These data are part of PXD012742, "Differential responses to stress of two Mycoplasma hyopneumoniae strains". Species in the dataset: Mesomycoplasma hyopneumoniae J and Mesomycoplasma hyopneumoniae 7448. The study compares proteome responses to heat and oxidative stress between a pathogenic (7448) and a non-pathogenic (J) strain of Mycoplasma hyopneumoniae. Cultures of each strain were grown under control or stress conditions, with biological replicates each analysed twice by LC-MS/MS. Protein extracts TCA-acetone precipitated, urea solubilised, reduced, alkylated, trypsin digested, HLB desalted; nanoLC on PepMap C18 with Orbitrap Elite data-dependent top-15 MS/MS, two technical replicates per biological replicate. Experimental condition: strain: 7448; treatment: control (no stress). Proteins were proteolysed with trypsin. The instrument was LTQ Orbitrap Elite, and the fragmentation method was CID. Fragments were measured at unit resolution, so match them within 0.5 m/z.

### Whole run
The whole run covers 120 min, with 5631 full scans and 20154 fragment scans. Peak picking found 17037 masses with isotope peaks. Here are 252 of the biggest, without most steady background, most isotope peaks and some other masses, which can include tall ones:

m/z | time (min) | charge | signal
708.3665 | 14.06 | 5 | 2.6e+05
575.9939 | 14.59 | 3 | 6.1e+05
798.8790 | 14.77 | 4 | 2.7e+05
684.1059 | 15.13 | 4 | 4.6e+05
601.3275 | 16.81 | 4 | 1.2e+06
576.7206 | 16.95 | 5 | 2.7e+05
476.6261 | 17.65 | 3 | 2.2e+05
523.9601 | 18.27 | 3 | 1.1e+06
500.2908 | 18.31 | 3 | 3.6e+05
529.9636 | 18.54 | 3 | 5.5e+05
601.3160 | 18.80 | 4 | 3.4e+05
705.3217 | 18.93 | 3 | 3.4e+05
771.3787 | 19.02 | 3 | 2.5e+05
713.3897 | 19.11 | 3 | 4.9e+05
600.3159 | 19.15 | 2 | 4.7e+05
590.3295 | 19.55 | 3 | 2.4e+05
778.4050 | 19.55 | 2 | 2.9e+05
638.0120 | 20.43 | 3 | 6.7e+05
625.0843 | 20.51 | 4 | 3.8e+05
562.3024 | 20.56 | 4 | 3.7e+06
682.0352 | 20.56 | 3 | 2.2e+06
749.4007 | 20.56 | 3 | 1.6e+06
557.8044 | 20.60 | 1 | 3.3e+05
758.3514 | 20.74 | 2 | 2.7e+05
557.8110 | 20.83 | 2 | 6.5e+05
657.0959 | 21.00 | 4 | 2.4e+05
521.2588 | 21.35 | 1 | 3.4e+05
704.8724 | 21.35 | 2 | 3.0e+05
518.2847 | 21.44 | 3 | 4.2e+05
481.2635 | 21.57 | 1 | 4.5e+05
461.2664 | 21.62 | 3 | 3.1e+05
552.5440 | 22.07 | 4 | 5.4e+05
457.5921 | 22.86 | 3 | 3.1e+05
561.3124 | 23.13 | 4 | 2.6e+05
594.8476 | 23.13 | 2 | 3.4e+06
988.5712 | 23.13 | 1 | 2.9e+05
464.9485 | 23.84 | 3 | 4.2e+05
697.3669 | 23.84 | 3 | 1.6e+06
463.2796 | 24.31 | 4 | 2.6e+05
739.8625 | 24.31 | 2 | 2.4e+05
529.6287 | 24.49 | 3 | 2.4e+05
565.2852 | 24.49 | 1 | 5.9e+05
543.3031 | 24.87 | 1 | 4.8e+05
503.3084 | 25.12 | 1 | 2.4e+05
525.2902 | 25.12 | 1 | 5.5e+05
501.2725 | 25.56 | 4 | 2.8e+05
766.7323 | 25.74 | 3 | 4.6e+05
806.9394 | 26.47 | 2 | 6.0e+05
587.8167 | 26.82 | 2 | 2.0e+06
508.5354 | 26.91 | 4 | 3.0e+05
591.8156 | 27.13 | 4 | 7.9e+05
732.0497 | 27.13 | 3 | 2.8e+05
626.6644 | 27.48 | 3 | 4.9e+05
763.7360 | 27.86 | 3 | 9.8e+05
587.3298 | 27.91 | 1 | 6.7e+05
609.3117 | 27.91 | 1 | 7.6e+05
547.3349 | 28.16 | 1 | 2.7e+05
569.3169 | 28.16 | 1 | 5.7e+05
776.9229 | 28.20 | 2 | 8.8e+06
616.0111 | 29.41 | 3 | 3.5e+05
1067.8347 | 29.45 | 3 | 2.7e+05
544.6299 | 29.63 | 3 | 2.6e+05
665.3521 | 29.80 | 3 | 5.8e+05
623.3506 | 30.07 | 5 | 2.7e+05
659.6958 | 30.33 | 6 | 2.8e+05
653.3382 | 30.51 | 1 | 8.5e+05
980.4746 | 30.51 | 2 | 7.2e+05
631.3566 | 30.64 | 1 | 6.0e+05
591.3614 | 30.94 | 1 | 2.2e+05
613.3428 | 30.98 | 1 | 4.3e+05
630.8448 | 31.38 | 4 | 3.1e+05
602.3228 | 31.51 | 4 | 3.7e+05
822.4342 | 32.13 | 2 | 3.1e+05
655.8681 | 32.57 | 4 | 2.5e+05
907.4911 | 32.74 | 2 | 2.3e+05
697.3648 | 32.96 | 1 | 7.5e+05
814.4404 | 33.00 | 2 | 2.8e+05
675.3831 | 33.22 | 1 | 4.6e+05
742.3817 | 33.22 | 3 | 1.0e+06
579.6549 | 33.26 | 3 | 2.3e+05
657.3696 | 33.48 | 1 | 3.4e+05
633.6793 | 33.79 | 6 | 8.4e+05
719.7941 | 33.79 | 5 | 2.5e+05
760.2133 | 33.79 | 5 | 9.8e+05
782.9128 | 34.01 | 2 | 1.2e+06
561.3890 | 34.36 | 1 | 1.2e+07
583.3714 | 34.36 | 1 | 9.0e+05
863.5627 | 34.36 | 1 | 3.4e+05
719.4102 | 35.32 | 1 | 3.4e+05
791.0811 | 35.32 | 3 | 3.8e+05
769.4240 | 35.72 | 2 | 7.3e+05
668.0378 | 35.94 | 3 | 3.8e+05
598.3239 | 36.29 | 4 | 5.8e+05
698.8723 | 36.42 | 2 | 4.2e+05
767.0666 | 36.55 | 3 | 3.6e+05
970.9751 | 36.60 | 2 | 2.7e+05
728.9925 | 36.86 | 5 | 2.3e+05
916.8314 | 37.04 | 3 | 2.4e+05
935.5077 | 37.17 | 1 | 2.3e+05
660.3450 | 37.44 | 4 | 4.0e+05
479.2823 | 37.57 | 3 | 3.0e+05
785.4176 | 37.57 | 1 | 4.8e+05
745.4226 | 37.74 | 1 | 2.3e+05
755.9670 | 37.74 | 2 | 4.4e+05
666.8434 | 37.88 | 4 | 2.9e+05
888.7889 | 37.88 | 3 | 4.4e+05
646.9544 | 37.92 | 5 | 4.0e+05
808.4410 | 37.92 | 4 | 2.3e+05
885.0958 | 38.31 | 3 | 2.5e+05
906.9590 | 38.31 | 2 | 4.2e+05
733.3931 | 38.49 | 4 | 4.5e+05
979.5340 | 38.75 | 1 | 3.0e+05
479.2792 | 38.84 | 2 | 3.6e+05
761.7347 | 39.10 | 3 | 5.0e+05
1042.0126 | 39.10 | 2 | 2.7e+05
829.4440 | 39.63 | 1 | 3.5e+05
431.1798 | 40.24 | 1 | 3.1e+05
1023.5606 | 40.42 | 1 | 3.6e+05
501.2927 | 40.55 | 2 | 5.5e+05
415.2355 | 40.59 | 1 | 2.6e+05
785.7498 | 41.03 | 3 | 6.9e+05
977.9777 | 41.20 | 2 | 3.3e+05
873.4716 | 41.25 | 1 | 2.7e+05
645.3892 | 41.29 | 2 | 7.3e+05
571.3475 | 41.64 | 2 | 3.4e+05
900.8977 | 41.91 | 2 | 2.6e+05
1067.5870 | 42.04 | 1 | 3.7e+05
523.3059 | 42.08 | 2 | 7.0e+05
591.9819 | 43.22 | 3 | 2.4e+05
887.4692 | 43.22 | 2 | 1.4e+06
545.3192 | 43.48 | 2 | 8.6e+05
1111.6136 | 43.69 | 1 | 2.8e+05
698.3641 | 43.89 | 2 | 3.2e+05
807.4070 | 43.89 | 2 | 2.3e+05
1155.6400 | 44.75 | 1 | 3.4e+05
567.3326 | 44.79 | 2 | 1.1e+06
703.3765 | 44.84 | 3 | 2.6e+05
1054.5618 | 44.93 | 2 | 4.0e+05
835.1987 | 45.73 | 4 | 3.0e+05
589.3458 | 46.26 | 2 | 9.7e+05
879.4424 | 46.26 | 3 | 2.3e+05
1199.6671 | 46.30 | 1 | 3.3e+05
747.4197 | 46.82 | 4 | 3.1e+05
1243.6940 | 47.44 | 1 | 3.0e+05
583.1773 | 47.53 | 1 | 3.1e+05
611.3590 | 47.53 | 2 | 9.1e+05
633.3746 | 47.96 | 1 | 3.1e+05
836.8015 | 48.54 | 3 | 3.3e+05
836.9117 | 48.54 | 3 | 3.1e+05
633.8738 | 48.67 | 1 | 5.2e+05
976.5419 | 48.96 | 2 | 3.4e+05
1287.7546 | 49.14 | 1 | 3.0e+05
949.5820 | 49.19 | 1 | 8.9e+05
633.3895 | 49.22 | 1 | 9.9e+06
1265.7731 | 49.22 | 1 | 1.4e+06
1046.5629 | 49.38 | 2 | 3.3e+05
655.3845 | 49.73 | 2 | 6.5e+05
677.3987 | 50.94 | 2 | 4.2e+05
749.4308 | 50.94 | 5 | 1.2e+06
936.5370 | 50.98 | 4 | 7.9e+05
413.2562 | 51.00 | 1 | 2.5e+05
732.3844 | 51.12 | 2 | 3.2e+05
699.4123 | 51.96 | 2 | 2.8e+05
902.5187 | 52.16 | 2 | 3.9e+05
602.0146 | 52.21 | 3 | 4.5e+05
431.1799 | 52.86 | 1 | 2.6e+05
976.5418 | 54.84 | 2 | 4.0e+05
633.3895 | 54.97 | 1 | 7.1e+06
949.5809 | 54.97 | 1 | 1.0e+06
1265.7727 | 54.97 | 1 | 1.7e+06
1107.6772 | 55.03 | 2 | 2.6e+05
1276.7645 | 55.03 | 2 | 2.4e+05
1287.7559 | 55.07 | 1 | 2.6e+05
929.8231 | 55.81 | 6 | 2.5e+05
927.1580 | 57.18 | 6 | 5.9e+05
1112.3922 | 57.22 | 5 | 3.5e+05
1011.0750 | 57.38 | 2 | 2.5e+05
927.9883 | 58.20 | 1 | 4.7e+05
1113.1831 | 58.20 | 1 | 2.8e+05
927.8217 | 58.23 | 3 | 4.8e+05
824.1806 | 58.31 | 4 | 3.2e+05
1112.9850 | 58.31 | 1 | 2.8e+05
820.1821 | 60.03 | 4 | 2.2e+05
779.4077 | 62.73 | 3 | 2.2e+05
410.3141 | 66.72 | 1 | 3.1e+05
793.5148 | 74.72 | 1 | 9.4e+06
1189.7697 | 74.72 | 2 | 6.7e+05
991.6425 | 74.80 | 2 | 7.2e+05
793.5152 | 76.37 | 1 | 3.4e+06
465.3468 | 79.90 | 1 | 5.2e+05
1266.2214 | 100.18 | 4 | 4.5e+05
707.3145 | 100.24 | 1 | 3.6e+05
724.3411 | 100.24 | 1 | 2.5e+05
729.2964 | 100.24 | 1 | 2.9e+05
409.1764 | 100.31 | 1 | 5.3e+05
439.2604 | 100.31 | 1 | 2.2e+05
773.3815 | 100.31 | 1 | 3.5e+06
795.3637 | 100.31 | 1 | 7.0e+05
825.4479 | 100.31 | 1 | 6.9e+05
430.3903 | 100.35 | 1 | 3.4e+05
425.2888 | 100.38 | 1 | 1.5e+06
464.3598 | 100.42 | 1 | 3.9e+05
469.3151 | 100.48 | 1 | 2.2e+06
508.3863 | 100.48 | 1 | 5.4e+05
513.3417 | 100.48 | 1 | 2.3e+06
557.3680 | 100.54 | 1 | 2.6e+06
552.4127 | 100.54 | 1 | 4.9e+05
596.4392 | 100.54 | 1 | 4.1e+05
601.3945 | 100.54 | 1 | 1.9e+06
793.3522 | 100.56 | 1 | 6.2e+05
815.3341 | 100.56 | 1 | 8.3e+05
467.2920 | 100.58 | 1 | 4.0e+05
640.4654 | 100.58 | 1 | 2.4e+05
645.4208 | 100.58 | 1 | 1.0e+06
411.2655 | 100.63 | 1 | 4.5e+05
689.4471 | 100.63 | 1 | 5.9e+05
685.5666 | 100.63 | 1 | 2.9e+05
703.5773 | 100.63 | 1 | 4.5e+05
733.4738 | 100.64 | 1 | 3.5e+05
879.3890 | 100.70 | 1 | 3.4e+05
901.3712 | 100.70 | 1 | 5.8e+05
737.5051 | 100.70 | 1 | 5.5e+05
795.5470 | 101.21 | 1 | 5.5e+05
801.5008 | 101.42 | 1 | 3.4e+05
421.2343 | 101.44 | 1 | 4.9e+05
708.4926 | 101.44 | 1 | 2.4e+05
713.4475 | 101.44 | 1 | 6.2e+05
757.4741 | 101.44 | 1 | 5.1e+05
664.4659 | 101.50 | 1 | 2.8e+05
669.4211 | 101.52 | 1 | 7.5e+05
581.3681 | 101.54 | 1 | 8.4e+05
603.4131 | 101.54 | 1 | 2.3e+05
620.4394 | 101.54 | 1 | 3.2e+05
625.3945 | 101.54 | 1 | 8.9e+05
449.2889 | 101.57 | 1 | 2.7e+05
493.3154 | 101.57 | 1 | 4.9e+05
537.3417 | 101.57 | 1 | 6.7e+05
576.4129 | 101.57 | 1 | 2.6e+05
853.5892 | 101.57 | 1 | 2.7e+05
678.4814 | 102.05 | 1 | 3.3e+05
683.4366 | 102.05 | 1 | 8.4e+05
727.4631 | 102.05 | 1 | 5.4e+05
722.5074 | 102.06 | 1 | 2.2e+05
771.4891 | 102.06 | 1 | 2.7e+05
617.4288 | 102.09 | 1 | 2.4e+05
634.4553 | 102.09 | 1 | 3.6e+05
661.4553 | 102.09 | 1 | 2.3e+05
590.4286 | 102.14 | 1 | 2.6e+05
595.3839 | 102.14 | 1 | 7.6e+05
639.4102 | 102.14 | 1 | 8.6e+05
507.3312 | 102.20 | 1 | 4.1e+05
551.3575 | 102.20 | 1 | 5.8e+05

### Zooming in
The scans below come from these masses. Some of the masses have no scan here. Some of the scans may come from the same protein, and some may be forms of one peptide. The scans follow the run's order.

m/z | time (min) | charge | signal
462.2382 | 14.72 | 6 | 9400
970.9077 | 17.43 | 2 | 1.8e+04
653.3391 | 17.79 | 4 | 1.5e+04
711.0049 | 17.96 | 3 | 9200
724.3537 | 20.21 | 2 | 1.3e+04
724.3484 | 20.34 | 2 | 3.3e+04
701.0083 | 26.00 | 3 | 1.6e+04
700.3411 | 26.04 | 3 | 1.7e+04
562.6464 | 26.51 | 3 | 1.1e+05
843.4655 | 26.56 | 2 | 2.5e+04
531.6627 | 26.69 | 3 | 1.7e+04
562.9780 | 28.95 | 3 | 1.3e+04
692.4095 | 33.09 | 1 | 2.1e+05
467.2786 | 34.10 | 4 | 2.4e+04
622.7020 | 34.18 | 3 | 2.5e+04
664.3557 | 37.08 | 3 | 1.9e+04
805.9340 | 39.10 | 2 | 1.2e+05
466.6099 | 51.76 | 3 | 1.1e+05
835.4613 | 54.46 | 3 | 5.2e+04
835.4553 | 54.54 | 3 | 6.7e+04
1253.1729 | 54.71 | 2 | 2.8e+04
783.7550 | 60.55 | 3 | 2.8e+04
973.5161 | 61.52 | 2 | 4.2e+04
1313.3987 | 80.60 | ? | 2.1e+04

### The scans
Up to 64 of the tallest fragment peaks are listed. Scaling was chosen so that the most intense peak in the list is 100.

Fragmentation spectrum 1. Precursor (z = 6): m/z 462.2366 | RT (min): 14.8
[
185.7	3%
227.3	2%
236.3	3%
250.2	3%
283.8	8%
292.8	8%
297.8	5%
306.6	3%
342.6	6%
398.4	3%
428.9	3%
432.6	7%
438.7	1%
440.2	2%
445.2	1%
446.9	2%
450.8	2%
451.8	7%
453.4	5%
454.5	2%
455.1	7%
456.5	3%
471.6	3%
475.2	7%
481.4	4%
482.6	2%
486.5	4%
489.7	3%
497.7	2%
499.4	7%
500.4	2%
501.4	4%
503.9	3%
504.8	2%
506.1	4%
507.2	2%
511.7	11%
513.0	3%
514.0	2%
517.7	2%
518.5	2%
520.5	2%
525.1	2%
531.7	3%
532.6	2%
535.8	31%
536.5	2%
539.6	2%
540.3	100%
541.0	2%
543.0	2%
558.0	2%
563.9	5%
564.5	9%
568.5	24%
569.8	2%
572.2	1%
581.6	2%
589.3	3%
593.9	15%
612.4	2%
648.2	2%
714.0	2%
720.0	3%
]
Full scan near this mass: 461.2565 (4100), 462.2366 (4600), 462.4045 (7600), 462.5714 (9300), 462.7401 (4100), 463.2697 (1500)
Rank 1: unidentified

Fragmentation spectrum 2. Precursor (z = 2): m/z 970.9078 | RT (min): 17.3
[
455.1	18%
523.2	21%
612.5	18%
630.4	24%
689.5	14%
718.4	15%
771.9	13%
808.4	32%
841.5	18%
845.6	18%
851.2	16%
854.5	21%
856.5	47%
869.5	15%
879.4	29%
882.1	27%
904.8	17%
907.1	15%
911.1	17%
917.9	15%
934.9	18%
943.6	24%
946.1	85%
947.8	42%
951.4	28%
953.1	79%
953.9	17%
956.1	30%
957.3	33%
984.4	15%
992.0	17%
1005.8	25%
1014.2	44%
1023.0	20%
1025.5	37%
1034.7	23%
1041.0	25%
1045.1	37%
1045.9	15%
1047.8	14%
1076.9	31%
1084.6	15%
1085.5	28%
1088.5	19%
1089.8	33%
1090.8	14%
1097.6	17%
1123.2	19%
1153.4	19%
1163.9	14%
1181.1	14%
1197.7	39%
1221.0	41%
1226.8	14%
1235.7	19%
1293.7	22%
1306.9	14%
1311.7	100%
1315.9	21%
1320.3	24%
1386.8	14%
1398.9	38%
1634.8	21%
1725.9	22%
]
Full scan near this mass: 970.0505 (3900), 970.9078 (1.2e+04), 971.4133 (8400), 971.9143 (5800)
Rank 1: SQPETSPETGTDSSQENF
Reliability: high, 90%
Lower-ranked matches: nothing close
Ions assigned: 1311.7 is y12+, 856.5 is b8+, 1398.9 is y13+, 808.4 is y7-H2O+, 1085.5 is y10+, 630.4 is b6+, 1725.9 is y16+, 612.5 is b6-H2O+, 1097.6 is b11-H2O+, 984.4 is y9+, 1386.8 is b14-H2O+

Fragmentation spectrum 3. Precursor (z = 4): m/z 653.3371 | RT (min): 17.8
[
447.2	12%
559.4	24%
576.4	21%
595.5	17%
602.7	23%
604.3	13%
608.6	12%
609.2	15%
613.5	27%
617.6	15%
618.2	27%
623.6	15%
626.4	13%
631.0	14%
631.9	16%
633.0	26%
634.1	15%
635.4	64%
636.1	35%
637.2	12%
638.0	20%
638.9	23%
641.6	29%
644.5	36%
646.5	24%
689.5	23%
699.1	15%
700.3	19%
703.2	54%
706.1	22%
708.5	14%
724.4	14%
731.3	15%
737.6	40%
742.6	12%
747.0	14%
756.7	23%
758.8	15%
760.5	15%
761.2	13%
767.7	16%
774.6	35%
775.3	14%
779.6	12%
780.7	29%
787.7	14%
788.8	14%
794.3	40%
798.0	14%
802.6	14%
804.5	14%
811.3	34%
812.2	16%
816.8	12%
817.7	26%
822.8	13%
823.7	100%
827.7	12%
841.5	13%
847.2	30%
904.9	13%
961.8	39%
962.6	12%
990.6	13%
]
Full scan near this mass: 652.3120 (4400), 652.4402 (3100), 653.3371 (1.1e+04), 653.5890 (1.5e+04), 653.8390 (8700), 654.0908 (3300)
Rank 1: AAEEIKYGKSEISSGAANDIEKATK
Reliability: very high, 99%
Lower-ranked matches: nothing close
Ions assigned: 823.7 is y23+++, 703.2 is y14++, 737.6 is y21+++, 961.8 is b19++, 811.3 is b16++ or y16++, 847.2 is b17++ or y24+++, 646.5 is y13++, 689.5 is y6+, 576.4 is y5+, 804.5 is y7+, 990.6 is b9+, 447.2 is y4+

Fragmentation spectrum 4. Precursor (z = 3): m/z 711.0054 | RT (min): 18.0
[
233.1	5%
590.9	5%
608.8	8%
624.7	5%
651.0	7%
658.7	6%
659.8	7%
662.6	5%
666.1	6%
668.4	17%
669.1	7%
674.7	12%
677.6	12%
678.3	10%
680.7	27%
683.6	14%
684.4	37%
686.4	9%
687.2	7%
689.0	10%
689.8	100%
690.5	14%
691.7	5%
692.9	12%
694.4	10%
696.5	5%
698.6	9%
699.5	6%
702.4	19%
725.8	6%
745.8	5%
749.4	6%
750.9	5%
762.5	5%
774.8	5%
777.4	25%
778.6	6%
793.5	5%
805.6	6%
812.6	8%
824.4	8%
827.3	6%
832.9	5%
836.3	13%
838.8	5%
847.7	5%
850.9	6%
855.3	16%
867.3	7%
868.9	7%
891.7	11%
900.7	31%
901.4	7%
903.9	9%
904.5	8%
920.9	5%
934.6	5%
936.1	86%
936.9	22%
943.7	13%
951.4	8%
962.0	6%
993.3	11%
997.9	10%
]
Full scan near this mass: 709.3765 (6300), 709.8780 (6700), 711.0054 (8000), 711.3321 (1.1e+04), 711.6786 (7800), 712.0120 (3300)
Rank 1: M[Oxidation]LAEM[Oxidation]AVHHQSDFENIVK
Reliability: very high, 99%
Lower-ranked matches: nothing close
Ions assigned: 936.1 is y16++, 900.7 is y15++, 668.4 is y11-H2O++, 943.7 is b16++, 836.3 is y14++, 677.6 is y11++, 891.7 is y15-H2O++, 993.3 is b17++, 951.4 is y8+, 608.8 is y10++, 749.4 is y6+, 590.9 is b10++, 762.5 is y13++, 233.1 is a2+

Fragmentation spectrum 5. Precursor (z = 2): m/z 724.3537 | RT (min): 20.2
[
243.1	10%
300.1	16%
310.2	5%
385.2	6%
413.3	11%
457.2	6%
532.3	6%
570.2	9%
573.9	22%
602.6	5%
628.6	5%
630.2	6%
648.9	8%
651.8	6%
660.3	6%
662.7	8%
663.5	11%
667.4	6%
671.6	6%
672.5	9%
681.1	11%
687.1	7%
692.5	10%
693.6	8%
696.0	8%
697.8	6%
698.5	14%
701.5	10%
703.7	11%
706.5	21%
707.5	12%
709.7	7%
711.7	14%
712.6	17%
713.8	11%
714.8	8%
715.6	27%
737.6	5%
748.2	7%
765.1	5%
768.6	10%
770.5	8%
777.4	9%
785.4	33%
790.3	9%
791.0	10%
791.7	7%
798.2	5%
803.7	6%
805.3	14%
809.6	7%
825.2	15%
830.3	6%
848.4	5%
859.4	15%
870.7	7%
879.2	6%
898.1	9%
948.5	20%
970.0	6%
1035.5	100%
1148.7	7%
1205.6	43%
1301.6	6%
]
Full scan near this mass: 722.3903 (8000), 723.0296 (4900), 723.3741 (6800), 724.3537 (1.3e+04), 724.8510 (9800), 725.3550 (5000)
Rank 1: NQGISYSQLM[Oxidation]YK
Reliability: very high, 99%
Lower-ranked matches: nothing close
Ions assigned: 1035.5 is y8+, 1205.6 is y10+, 785.4 is y6+, 715.6 is p-H2O++, 948.5 is y7+, 300.1 is b3+, 698.5 is y5+, 413.3 is b4+, 243.1 is b2+, 570.2 is y4+, 1148.7 is y9+, 667.4 is y11++, 385.2 is a4+, 457.2 is y3+, 1301.6 is b11+, 310.2 is y2+

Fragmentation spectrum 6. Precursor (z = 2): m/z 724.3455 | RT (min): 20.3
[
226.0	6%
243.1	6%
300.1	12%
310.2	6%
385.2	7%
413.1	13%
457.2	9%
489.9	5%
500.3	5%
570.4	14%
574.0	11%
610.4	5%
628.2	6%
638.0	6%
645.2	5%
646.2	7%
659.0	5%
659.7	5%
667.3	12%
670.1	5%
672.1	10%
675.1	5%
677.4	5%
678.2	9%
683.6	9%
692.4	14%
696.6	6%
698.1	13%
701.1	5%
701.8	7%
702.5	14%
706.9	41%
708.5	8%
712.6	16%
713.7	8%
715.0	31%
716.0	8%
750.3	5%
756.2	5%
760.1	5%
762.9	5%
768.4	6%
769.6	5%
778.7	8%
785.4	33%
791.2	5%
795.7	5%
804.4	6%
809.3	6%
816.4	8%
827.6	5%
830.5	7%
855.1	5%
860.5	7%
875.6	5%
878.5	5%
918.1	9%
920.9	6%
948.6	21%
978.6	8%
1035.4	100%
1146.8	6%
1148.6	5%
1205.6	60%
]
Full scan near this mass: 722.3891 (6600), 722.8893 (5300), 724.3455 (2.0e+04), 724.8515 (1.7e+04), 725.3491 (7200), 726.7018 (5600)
Same precursor as scan 5 and at about the same time. Recurring here: that scan's y3+, y4+, y6+, y7+, y8+, y9+, y10+ and y11++.
Rank 1: NQGISYSQLM[Oxidation]YK
Reliability: very high, 99%
Lower-ranked matches: nothing close
Ions assigned: 1035.4 is y8+, 1205.6 is y10+, 785.4 is y6+, 715.0 is p-H2O++, 948.6 is y7+, 570.4 is y4+, 413.1 is b4+, 300.1 is b3+, 667.3 is y11++, 457.2 is y3+, 385.2 is a4+, 860.5 is b8-H2O+, 768.4 is y6-NH3+, 226.0 is b2-NH3+, 243.1 is b2+, 310.2 is y2+, 1148.6 is y9+, 750.3 is b7+, 645.2 is b6-H2O+, 500.3 is b5+, 878.5 is b8+

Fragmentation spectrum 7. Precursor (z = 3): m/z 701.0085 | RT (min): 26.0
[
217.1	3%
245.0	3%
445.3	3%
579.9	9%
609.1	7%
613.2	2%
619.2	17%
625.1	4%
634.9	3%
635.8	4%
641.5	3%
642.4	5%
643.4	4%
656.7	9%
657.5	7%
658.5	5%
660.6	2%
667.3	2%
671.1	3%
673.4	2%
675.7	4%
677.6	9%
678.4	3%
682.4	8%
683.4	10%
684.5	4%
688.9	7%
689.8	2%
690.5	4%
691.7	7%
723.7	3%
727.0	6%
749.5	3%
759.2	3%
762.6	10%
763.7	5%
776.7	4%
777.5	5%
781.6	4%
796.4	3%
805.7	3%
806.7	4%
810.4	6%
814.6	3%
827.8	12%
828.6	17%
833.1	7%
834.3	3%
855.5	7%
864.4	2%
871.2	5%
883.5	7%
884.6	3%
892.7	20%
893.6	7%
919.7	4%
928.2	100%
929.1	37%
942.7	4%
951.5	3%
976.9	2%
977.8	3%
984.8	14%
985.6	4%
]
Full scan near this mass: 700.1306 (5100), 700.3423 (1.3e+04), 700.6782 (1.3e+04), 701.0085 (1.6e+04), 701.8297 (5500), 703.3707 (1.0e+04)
Rank 1: MLAEMAVHHQSDFENIVK at M+2
Reliability: high, 90%
Lower-ranked matches: MLAEMAVHHQ[Deamidated]SDFENIVK at M+1 (very low, 10%)
The extra dalton could be deamidation or an isotope peak.
Ions assigned for the first candidate: 928.2 is y16++, 892.7 is y15++, 619.2 is y16+++ or a6+, 984.8 is y17++, 827.8 is y14++, 762.6 is y13++, 656.7 is y17+++, 677.6 is y11++, 727.0 is y12++, 951.5 is y8+, 445.3 is b4+, 217.1 is a2+, 245.0 is b2+, 864.4 is y7+

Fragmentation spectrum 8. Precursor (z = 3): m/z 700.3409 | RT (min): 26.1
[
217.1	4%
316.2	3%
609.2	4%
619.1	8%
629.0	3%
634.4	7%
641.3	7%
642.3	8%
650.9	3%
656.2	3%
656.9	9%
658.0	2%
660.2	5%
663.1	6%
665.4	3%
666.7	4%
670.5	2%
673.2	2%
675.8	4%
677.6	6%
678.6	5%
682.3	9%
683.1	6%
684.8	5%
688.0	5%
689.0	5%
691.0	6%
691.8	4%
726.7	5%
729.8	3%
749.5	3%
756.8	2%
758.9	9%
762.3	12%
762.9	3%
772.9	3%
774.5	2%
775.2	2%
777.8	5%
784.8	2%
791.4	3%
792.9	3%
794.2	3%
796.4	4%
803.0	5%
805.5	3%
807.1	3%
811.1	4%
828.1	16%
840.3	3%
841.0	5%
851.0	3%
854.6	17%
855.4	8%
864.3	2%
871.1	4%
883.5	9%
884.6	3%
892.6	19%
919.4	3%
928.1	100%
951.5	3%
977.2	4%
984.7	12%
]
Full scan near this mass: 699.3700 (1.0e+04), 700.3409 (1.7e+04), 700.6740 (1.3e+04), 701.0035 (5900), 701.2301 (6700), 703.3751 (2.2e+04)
Rank 1: MLAEMAVHHQSDFENIVK
Reliability: very high, 99%
Lower-ranked matches: nothing close
Ions assigned: 928.1 is y16++, 892.6 is y15++, 828.1 is y14++, 762.3 is y13++, 984.7 is y17++, 883.5 is b8+, 656.9 is y17+++, 217.1 is a2+, 675.8 is b12++, 951.5 is y8+, 884.6 is b8+ iso1, 316.2 is b3+

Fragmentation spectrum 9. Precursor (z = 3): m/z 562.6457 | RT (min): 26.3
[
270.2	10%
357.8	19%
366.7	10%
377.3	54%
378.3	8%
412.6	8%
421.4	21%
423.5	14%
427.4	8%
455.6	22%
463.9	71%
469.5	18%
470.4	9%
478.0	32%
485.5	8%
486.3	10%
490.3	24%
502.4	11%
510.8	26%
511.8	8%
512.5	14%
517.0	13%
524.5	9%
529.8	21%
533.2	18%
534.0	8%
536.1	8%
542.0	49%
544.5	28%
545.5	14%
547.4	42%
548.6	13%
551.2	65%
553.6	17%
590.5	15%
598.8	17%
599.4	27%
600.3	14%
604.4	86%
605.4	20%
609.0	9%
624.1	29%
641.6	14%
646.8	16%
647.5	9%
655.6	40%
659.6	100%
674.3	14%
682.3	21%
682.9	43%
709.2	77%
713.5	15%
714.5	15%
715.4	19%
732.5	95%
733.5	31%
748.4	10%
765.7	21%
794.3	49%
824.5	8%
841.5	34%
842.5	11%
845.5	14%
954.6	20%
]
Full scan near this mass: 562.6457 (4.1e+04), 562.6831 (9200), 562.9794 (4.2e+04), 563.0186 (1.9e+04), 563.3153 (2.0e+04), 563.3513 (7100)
Rank 1: LKDLENQIQNLTTR
Reliability: very high, 99%
Lower-ranked matches: nothing close
Ions assigned: 732.5 is y6+, 604.4 is y5+, 377.3 is y3+, 542.0 is b9++, 655.6 is b11++, 841.5 is b7+, 478.0 is b8++, 733.5 is y6+ iso1, 544.5 is y9++, 599.4 is b5+, 490.3 is y4+, 421.4 is b7++, 954.6 is b8+, 605.4 is y5+ iso1, 715.4 is y6-NH3+, 598.8 is b10++, 713.5 is b6+, 423.5 is y7++, 845.5 is y7+, 600.3 is b5+ iso1, 842.5 is b7+ iso1, 609.0 is y10++, 378.3 is y3+ iso1, 824.5 is b7-NH3+

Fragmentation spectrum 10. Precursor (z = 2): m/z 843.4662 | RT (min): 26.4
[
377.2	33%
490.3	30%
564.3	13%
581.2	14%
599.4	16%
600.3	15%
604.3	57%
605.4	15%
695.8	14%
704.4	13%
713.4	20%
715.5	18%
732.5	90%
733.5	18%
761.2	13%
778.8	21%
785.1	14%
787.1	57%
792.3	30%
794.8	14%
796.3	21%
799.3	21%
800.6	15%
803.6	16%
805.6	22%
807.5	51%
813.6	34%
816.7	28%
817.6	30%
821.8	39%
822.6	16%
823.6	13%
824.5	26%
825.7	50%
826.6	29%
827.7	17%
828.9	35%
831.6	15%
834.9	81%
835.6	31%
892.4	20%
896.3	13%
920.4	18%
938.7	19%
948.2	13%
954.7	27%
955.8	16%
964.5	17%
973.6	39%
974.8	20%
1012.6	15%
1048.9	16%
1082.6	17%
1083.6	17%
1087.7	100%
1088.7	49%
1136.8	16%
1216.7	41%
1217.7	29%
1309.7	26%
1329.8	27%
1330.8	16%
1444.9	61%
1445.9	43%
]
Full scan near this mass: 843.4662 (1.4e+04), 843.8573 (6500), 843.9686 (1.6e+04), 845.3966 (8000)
The same neutral mass as scan 9, in a different charge state and at about the same time. Recurring here: that scan's b5+, b6+, b8+, y3+, y4+, y5+ and y6+.
Rank 1: LKDLENQIQNLTTR
Reliability: very high, 99%
Lower-ranked matches: nothing close
Ions assigned: 1087.7 is y9+, 732.5 is y6+, 834.9 is p-H2O++, 1444.9 is y12+, 787.1 is y13++, 604.3 is y5+, 1088.7 is y9+ iso1, 1445.9 is y12+ iso1, 1216.7 is y10+, 973.6 is y8+, 377.2 is y3+, 490.3 is y4+, 1217.7 is y10+ iso1, 954.7 is b8+, 1329.8 is y11+, 824.5 is b7-NH3+, 1309.7 is b11+, 974.8 is y8+ iso1, 713.4 is b6+, 733.5 is y6+ iso1, 715.5 is y6-NH3+, 1082.6 is b9+, 599.4 is b5+, 1330.8 is y11+ iso1, 955.8 is b8+ iso1, 605.4 is y5+ iso1

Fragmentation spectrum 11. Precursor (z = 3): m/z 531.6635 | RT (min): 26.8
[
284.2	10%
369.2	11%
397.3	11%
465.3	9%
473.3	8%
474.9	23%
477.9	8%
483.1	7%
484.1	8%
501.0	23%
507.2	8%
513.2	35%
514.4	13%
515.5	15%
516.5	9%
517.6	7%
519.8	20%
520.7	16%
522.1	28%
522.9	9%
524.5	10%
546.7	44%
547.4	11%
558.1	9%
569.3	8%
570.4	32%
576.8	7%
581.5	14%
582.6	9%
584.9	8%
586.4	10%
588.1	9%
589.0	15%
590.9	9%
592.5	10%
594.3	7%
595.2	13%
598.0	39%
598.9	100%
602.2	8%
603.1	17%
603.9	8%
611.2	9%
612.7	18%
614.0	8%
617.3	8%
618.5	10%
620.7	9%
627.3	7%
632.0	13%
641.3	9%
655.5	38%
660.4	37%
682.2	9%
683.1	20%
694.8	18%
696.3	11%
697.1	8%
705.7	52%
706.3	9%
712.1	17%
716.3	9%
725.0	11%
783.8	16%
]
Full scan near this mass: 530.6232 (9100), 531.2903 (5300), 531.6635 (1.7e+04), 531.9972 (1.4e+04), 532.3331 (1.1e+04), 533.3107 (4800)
Rank 1: GILLGGPPGTGKTLLAK
Reliability: high, 90%
Lower-ranked matches: nothing close
Ions assigned: 598.9 is y13++, 655.5 is y14++, 570.4 is y12++, 712.1 is y15++, 632.0 is b14++, 397.3 is b4+, 284.2 is b3+

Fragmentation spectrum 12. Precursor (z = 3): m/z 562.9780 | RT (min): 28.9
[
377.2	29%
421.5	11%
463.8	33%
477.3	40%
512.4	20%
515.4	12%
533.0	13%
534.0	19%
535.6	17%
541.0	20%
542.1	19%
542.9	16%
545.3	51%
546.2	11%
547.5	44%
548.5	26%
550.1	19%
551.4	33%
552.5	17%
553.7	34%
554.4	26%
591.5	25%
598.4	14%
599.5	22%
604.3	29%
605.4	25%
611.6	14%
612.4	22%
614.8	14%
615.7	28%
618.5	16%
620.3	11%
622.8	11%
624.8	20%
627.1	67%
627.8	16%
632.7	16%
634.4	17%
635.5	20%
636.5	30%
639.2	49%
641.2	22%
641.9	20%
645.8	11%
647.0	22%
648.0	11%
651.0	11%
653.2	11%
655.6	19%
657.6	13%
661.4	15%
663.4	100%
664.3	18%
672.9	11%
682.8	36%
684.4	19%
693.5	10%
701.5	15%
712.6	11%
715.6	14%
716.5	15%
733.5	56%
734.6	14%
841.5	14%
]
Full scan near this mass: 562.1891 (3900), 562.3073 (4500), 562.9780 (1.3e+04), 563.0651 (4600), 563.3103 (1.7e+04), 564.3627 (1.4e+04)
Rank 1: unknown

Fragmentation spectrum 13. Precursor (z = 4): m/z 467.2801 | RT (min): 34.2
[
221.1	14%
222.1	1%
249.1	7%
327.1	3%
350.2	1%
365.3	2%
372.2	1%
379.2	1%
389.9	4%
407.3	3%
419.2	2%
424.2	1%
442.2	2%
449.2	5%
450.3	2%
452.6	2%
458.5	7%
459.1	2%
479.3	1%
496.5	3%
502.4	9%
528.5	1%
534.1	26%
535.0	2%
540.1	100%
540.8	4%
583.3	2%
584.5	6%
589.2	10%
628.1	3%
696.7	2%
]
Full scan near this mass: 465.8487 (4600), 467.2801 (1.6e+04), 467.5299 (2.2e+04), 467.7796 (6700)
Rank 1: TFLLHSPLVDKVEVIR
Reliability: very high, 99%
Lower-ranked matches: nothing close
Ions assigned: 540.1 is y14+++, 534.1 is y14-H2O+++, 221.1 is a2+, 589.2 is y15+++, 502.4 is y13+++, 249.1 is b2+, 628.1 is y11++

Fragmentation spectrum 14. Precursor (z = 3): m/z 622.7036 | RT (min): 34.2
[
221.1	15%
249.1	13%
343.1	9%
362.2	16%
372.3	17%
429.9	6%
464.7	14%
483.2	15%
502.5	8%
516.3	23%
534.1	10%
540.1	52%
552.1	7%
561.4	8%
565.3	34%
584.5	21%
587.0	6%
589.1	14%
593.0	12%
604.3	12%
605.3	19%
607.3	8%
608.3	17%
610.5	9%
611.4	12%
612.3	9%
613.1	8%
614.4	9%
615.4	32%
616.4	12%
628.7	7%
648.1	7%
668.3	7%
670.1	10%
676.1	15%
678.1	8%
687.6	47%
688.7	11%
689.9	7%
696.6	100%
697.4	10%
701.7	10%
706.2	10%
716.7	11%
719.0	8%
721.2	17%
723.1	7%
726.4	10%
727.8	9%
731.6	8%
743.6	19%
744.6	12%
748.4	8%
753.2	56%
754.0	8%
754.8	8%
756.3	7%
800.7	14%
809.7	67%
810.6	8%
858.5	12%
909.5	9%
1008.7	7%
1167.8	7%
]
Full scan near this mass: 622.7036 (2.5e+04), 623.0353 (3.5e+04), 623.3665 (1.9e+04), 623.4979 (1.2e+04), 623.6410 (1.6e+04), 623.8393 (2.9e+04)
The same neutral mass as scan 13, in a different charge state and at about the same time. The peaks in common include that scan's b2+, y13+++, y14+++ and y15+++.
Rank 1: TFLLHSPLVDKVEVIR
Reliability: very high, 99%
Lower-ranked matches: nothing close
Ions assigned: 696.6 is y12++, 809.7 is y14++, 753.2 is y13++, 540.1 is y14+++, 687.6 is y12-H2O++, 615.4 is y5+, 516.3 is y4+, 584.5 is y10++, 743.6 is y6+, 372.3 is y6++, 362.2 is b3+, 221.1 is a2+, 676.1 is b12++, 589.1 is y15+++, 464.7 is y12+++, 800.7 is y14-H2O++, 249.1 is b2+, 858.5 is y7+, 616.4 is y5+ iso1, 909.5 is b8+, 731.6 is b13-H2O++, 502.5 is y13+++, 1167.8 is y10+, 1008.7 is b9+, 429.9 is y7++

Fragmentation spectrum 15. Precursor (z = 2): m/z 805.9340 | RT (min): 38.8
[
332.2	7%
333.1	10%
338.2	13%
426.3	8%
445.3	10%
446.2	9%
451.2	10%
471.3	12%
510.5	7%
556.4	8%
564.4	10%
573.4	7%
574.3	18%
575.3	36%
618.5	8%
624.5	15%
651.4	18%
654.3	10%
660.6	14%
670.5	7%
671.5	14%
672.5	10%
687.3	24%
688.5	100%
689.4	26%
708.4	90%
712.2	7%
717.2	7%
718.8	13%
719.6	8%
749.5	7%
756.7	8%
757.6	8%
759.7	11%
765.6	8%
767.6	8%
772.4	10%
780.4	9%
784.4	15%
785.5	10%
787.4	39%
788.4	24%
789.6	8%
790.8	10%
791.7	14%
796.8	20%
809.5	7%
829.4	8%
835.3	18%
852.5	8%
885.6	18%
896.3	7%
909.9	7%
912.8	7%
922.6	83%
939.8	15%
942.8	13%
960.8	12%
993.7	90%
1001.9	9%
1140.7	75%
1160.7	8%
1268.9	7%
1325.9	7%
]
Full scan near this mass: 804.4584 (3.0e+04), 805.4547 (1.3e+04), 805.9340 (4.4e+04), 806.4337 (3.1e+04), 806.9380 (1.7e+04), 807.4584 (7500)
Rank 1: IGDGQFALTGSIIYR
Reliability: very high, 99%
Lower-ranked matches: nothing close
Ions assigned: 708.4 is y6+, 993.7 is y9+, 922.6 is y8+, 1140.7 is y10+, 885.6 is b9-H2O+, 651.4 is y5+, 784.4 is b8-H2O+, 338.2 is y2+, 471.3 is b5+, 451.2 is y3+, 564.4 is y4+, 618.5 is b6+, 1160.7 is b12+, 749.5 is y14++, 1268.9 is y11+, 1325.9 is y12+, 712.2 is y13-H2O++, 809.5 is y7+

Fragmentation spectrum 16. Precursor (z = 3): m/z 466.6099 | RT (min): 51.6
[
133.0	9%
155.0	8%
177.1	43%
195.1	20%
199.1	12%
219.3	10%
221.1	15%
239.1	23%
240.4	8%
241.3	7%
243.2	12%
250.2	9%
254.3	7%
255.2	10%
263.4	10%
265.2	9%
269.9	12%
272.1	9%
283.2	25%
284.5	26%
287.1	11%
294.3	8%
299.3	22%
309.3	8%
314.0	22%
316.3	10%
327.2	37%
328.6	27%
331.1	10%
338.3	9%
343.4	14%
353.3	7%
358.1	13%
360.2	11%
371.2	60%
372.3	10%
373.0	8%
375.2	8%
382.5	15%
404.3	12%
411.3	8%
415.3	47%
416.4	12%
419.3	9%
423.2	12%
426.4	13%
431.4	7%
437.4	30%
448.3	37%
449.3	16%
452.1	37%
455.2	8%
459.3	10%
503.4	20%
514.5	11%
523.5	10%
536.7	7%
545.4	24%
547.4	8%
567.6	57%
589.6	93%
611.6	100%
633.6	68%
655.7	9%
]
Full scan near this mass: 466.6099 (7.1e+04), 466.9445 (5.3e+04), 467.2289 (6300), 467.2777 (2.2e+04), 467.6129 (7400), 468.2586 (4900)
Rank 1: SIIVNLPDIKER at M+1
Reliability: moderate, 80%
Lower-ranked matches: SIIVN[Deamidated]LPDIKER (very low, 5%)
The extra dalton could be deamidation or an isotope peak.
Ions assigned for the first candidate: 611.6 is b11++, 437.4 is y11+++, 545.4 is y4+, 287.1 is y2-NH3+, 655.7 is y11++, 547.4 is b10++

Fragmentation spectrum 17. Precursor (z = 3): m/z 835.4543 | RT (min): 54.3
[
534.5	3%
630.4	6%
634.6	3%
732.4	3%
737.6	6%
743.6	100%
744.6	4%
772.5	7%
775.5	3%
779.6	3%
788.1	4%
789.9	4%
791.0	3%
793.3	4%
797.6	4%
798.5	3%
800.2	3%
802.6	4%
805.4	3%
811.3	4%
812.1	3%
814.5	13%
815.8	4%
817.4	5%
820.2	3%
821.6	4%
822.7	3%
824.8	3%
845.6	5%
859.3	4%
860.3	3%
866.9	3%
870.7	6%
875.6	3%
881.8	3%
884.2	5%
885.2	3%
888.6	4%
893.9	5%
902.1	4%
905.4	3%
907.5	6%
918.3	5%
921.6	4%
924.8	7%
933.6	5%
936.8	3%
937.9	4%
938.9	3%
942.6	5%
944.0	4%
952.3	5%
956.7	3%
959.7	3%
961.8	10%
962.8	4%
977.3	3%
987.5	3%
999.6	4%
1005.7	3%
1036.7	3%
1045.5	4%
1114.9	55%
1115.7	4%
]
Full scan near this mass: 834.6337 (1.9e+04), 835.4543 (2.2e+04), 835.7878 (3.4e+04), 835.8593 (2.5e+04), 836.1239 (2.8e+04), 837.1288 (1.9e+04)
Rank 1: IYPGKNVGIGNDDSLFALVDGIVK
Reliability: high, 90%
Lower-ranked matches: nothing close
Ions assigned: 743.6 is y7+, 1114.9 is y22++, 814.5 is y8+, 961.8 is y9+, 630.4 is y6+, 942.6 is b9+, 962.8 is y9+ iso1, 999.6 is b10+, 744.6 is y7+ iso1

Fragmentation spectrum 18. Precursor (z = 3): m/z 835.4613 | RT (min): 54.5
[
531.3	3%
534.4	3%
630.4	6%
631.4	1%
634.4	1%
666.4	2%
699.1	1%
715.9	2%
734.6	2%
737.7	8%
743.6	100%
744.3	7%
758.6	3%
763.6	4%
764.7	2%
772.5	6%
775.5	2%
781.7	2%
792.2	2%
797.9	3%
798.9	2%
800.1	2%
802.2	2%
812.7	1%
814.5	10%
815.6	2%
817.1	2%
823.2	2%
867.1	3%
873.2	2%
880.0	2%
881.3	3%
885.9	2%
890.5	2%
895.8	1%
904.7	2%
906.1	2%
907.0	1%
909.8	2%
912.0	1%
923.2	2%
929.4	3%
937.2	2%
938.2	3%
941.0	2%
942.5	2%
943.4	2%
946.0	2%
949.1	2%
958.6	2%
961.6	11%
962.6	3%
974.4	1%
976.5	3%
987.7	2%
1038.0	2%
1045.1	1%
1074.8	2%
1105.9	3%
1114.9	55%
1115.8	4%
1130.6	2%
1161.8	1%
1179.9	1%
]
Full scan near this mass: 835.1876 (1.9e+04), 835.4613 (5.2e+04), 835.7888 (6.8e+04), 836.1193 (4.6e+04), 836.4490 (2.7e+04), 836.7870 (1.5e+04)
The same precursor as scan 17 and at about the same time. Shared peaks include that scan's y6+, y7+, y8+, y9+ and y22++.
Rank 1: IYPGKNVGIGNDDSLFALVDGIVK
Reliability: very high, 99%
Lower-ranked matches: nothing close
Ions assigned: 743.6 is y7+, 1114.9 is y22++, 961.6 is y9+, 814.5 is y8+, 772.5 is b7+, 630.4 is y6+, 867.1 is y17++, 938.2 is b18++, 531.3 is y5+, 962.6 is y9+ iso1, 987.7 is b19++, 1074.8 is y10+, 815.6 is y8+ iso1, 631.4 is y6+ iso1

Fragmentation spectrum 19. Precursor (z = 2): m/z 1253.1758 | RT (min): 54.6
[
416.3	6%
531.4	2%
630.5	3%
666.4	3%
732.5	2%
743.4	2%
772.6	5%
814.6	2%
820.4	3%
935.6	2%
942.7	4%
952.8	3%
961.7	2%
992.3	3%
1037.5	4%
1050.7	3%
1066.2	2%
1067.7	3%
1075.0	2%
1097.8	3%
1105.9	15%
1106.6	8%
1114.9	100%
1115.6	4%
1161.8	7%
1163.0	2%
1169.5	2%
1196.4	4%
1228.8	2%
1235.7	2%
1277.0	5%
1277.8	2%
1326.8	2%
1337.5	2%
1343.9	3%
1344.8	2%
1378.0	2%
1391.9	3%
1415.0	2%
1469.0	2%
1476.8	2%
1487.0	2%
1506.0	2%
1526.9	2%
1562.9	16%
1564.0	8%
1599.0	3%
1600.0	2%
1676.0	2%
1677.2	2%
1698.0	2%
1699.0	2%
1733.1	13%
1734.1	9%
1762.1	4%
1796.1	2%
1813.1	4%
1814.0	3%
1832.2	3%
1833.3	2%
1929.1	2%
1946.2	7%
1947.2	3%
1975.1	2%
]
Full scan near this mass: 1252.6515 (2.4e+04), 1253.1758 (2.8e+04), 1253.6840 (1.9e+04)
Rank 1: IYPGKNVGIGNDDSLFALVDGIVK at M+1
Reliability: high, 90%
Lower-ranked matches: nothing close
Ions assigned: 1114.9 is y22++, 1562.9 is y15+, 1105.9 is y22-H2O++, 1733.1 is y17+, 1734.1 is y17+ iso1, 1564.0 is y15+ iso1, 1161.8 is y11+, 416.3 is y4+, 1277.0 is y12+, 772.6 is b7+, 942.7 is b9+, 1196.4 is y23++, 1762.1 is b17+, 1832.2 is y18+, 1343.9 is b13+, 1391.9 is y13+, 630.5 is y6+, 1326.8 is b13-NH3+, 1344.8 is b13+ iso1, 961.7 is y9+, 1075.0 is y10+, 1833.3 is y18+ iso1, 743.4 is y7+, 1228.8 is b12+, 1277.8 is y12+ iso1, 814.6 is y8+

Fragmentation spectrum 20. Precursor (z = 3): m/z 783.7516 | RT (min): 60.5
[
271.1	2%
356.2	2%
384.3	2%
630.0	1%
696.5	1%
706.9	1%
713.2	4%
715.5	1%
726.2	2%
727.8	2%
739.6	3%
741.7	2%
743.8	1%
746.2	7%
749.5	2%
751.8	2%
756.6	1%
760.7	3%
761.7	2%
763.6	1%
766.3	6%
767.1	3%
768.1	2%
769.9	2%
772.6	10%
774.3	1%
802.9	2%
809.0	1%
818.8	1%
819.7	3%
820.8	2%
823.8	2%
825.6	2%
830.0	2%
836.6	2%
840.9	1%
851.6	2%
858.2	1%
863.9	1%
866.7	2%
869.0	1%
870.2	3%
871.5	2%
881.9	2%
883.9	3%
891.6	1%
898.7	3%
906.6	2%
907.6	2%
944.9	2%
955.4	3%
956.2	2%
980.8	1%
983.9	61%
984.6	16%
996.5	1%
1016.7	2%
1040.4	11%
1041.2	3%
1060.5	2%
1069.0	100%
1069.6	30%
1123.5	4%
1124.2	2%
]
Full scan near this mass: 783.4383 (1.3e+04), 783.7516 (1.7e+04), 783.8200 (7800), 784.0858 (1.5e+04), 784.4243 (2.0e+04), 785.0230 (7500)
Rank 1: NVGIGNDDSLFALVDGIVKFQK
Reliability: high, 90%
Lower-ranked matches: nothing close
Ions assigned: 1069.0 is y20++, 983.9 is y18++, 1040.4 is y19++, 819.7 is y7+, 739.6 is y13++, 271.1 is b3+, 820.8 is y7+ iso1

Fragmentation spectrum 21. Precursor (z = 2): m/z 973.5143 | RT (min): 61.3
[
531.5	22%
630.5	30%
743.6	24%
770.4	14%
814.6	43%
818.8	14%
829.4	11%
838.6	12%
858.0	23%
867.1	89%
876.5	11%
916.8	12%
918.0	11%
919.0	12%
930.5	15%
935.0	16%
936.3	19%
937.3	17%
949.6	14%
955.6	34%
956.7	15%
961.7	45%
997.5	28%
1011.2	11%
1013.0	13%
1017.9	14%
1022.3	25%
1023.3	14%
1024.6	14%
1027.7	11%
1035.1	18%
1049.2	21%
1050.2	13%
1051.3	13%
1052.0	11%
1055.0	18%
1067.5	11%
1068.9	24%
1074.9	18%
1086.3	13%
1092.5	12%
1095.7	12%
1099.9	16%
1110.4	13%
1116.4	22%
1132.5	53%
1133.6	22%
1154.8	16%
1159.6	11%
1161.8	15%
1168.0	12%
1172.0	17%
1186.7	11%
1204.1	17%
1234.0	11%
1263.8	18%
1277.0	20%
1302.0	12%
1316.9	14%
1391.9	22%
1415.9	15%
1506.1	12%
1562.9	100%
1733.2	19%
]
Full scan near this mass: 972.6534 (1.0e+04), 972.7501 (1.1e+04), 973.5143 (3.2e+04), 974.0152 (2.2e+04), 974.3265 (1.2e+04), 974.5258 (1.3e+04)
Against scan 17, this peptide measures about 558.33 Da lighter. Recurring here: scan 17's y6+, y7+, y8+ and y9+.
Rank 1: NVGIGNDDSLFALVDGIVK
Reliability: very high, 99%
Lower-ranked matches: nothing close
Ions assigned: 1562.9 is y15+, 867.1 is y17++, 961.7 is y9+, 814.6 is y8+, 630.5 is y6+, 743.6 is y7+, 1391.9 is y13+, 531.5 is y5+, 1277.0 is y12+, 1733.2 is y17+, 1074.9 is y10+, 1415.9 is b14+, 1161.8 is y11+, 1316.9 is b13+, 1506.1 is y14+, 916.8 is y18++, 838.6 is y16++, 1186.7 is b12-NH3+

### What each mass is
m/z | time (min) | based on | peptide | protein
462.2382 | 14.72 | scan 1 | unassigned | -
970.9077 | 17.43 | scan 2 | SQPETSPETGTDSSQENF | ftsH
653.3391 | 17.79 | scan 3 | AAEEIKYGKSEISSGAANDIEKATK | ftsH
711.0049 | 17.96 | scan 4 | M[Oxidation]LAEM[Oxidation]AVHHQSDFENIVK | rplT
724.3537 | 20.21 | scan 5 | NQGISYSQLM[Oxidation]YK | rplT
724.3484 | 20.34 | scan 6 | NQGISYSQLM[Oxidation]YK | rplT
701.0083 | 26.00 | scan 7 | MLAEMAVHHQSDFENIVK at M+2 | rplT
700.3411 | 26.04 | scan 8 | MLAEMAVHHQSDFENIVK | rplT
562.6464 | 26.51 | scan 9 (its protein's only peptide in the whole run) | LKDLENQIQNLTTR | grpE (rests on one peptide)
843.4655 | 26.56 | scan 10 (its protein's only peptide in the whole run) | LKDLENQIQNLTTR | grpE (rests on one peptide)
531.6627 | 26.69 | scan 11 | GILLGGPPGTGKTLLAK | ftsH
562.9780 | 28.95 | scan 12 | unassigned | -
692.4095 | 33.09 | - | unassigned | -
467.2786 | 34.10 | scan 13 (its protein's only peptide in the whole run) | TFLLHSPLVDKVEVIR | rplS (rests on one peptide)
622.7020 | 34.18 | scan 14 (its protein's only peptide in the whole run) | TFLLHSPLVDKVEVIR | rplS (rests on one peptide)
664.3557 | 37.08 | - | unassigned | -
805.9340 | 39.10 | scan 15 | IGDGQFALTGSIIYR | rpmA
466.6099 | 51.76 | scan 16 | SIIVNLPDIKER at M+1 (uncertain) | ftsH
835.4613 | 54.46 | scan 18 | IYPGKNVGIGNDDSLFALVDGIVK | rpmA
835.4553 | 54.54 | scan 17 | IYPGKNVGIGNDDSLFALVDGIVK | rpmA
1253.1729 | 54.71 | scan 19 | IYPGKNVGIGNDDSLFALVDGIVK at M+1 | rpmA
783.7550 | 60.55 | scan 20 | NVGIGNDDSLFALVDGIVKFQK | rpmA
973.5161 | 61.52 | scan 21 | NVGIGNDDSLFALVDGIVK | rpmA
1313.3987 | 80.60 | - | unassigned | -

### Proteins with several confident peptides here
- Scans 2, 3, 11 and 16: 4 peptides of ATP-dependent zinc metalloprotease FtsH (ftsH, Q4A8F9). These scans cover residues 264-280, 393-404, 551-575 and 698-715 of its 715 residues.
- Scans 4, 5, 6, 7 and 8: 2 peptides of Large ribosomal subunit protein bL20 (rplT, Q4A8P1). These scans cover residues 70-81 and 93-110 of its 117 residues.
- Scans 15, 17, 18, 19, 20 and 21: 4 peptides of Large ribosomal subunit protein bL27 (rpmA, Q601F3). These scans cover residues 25-39 and 45-71 of its 84 residues.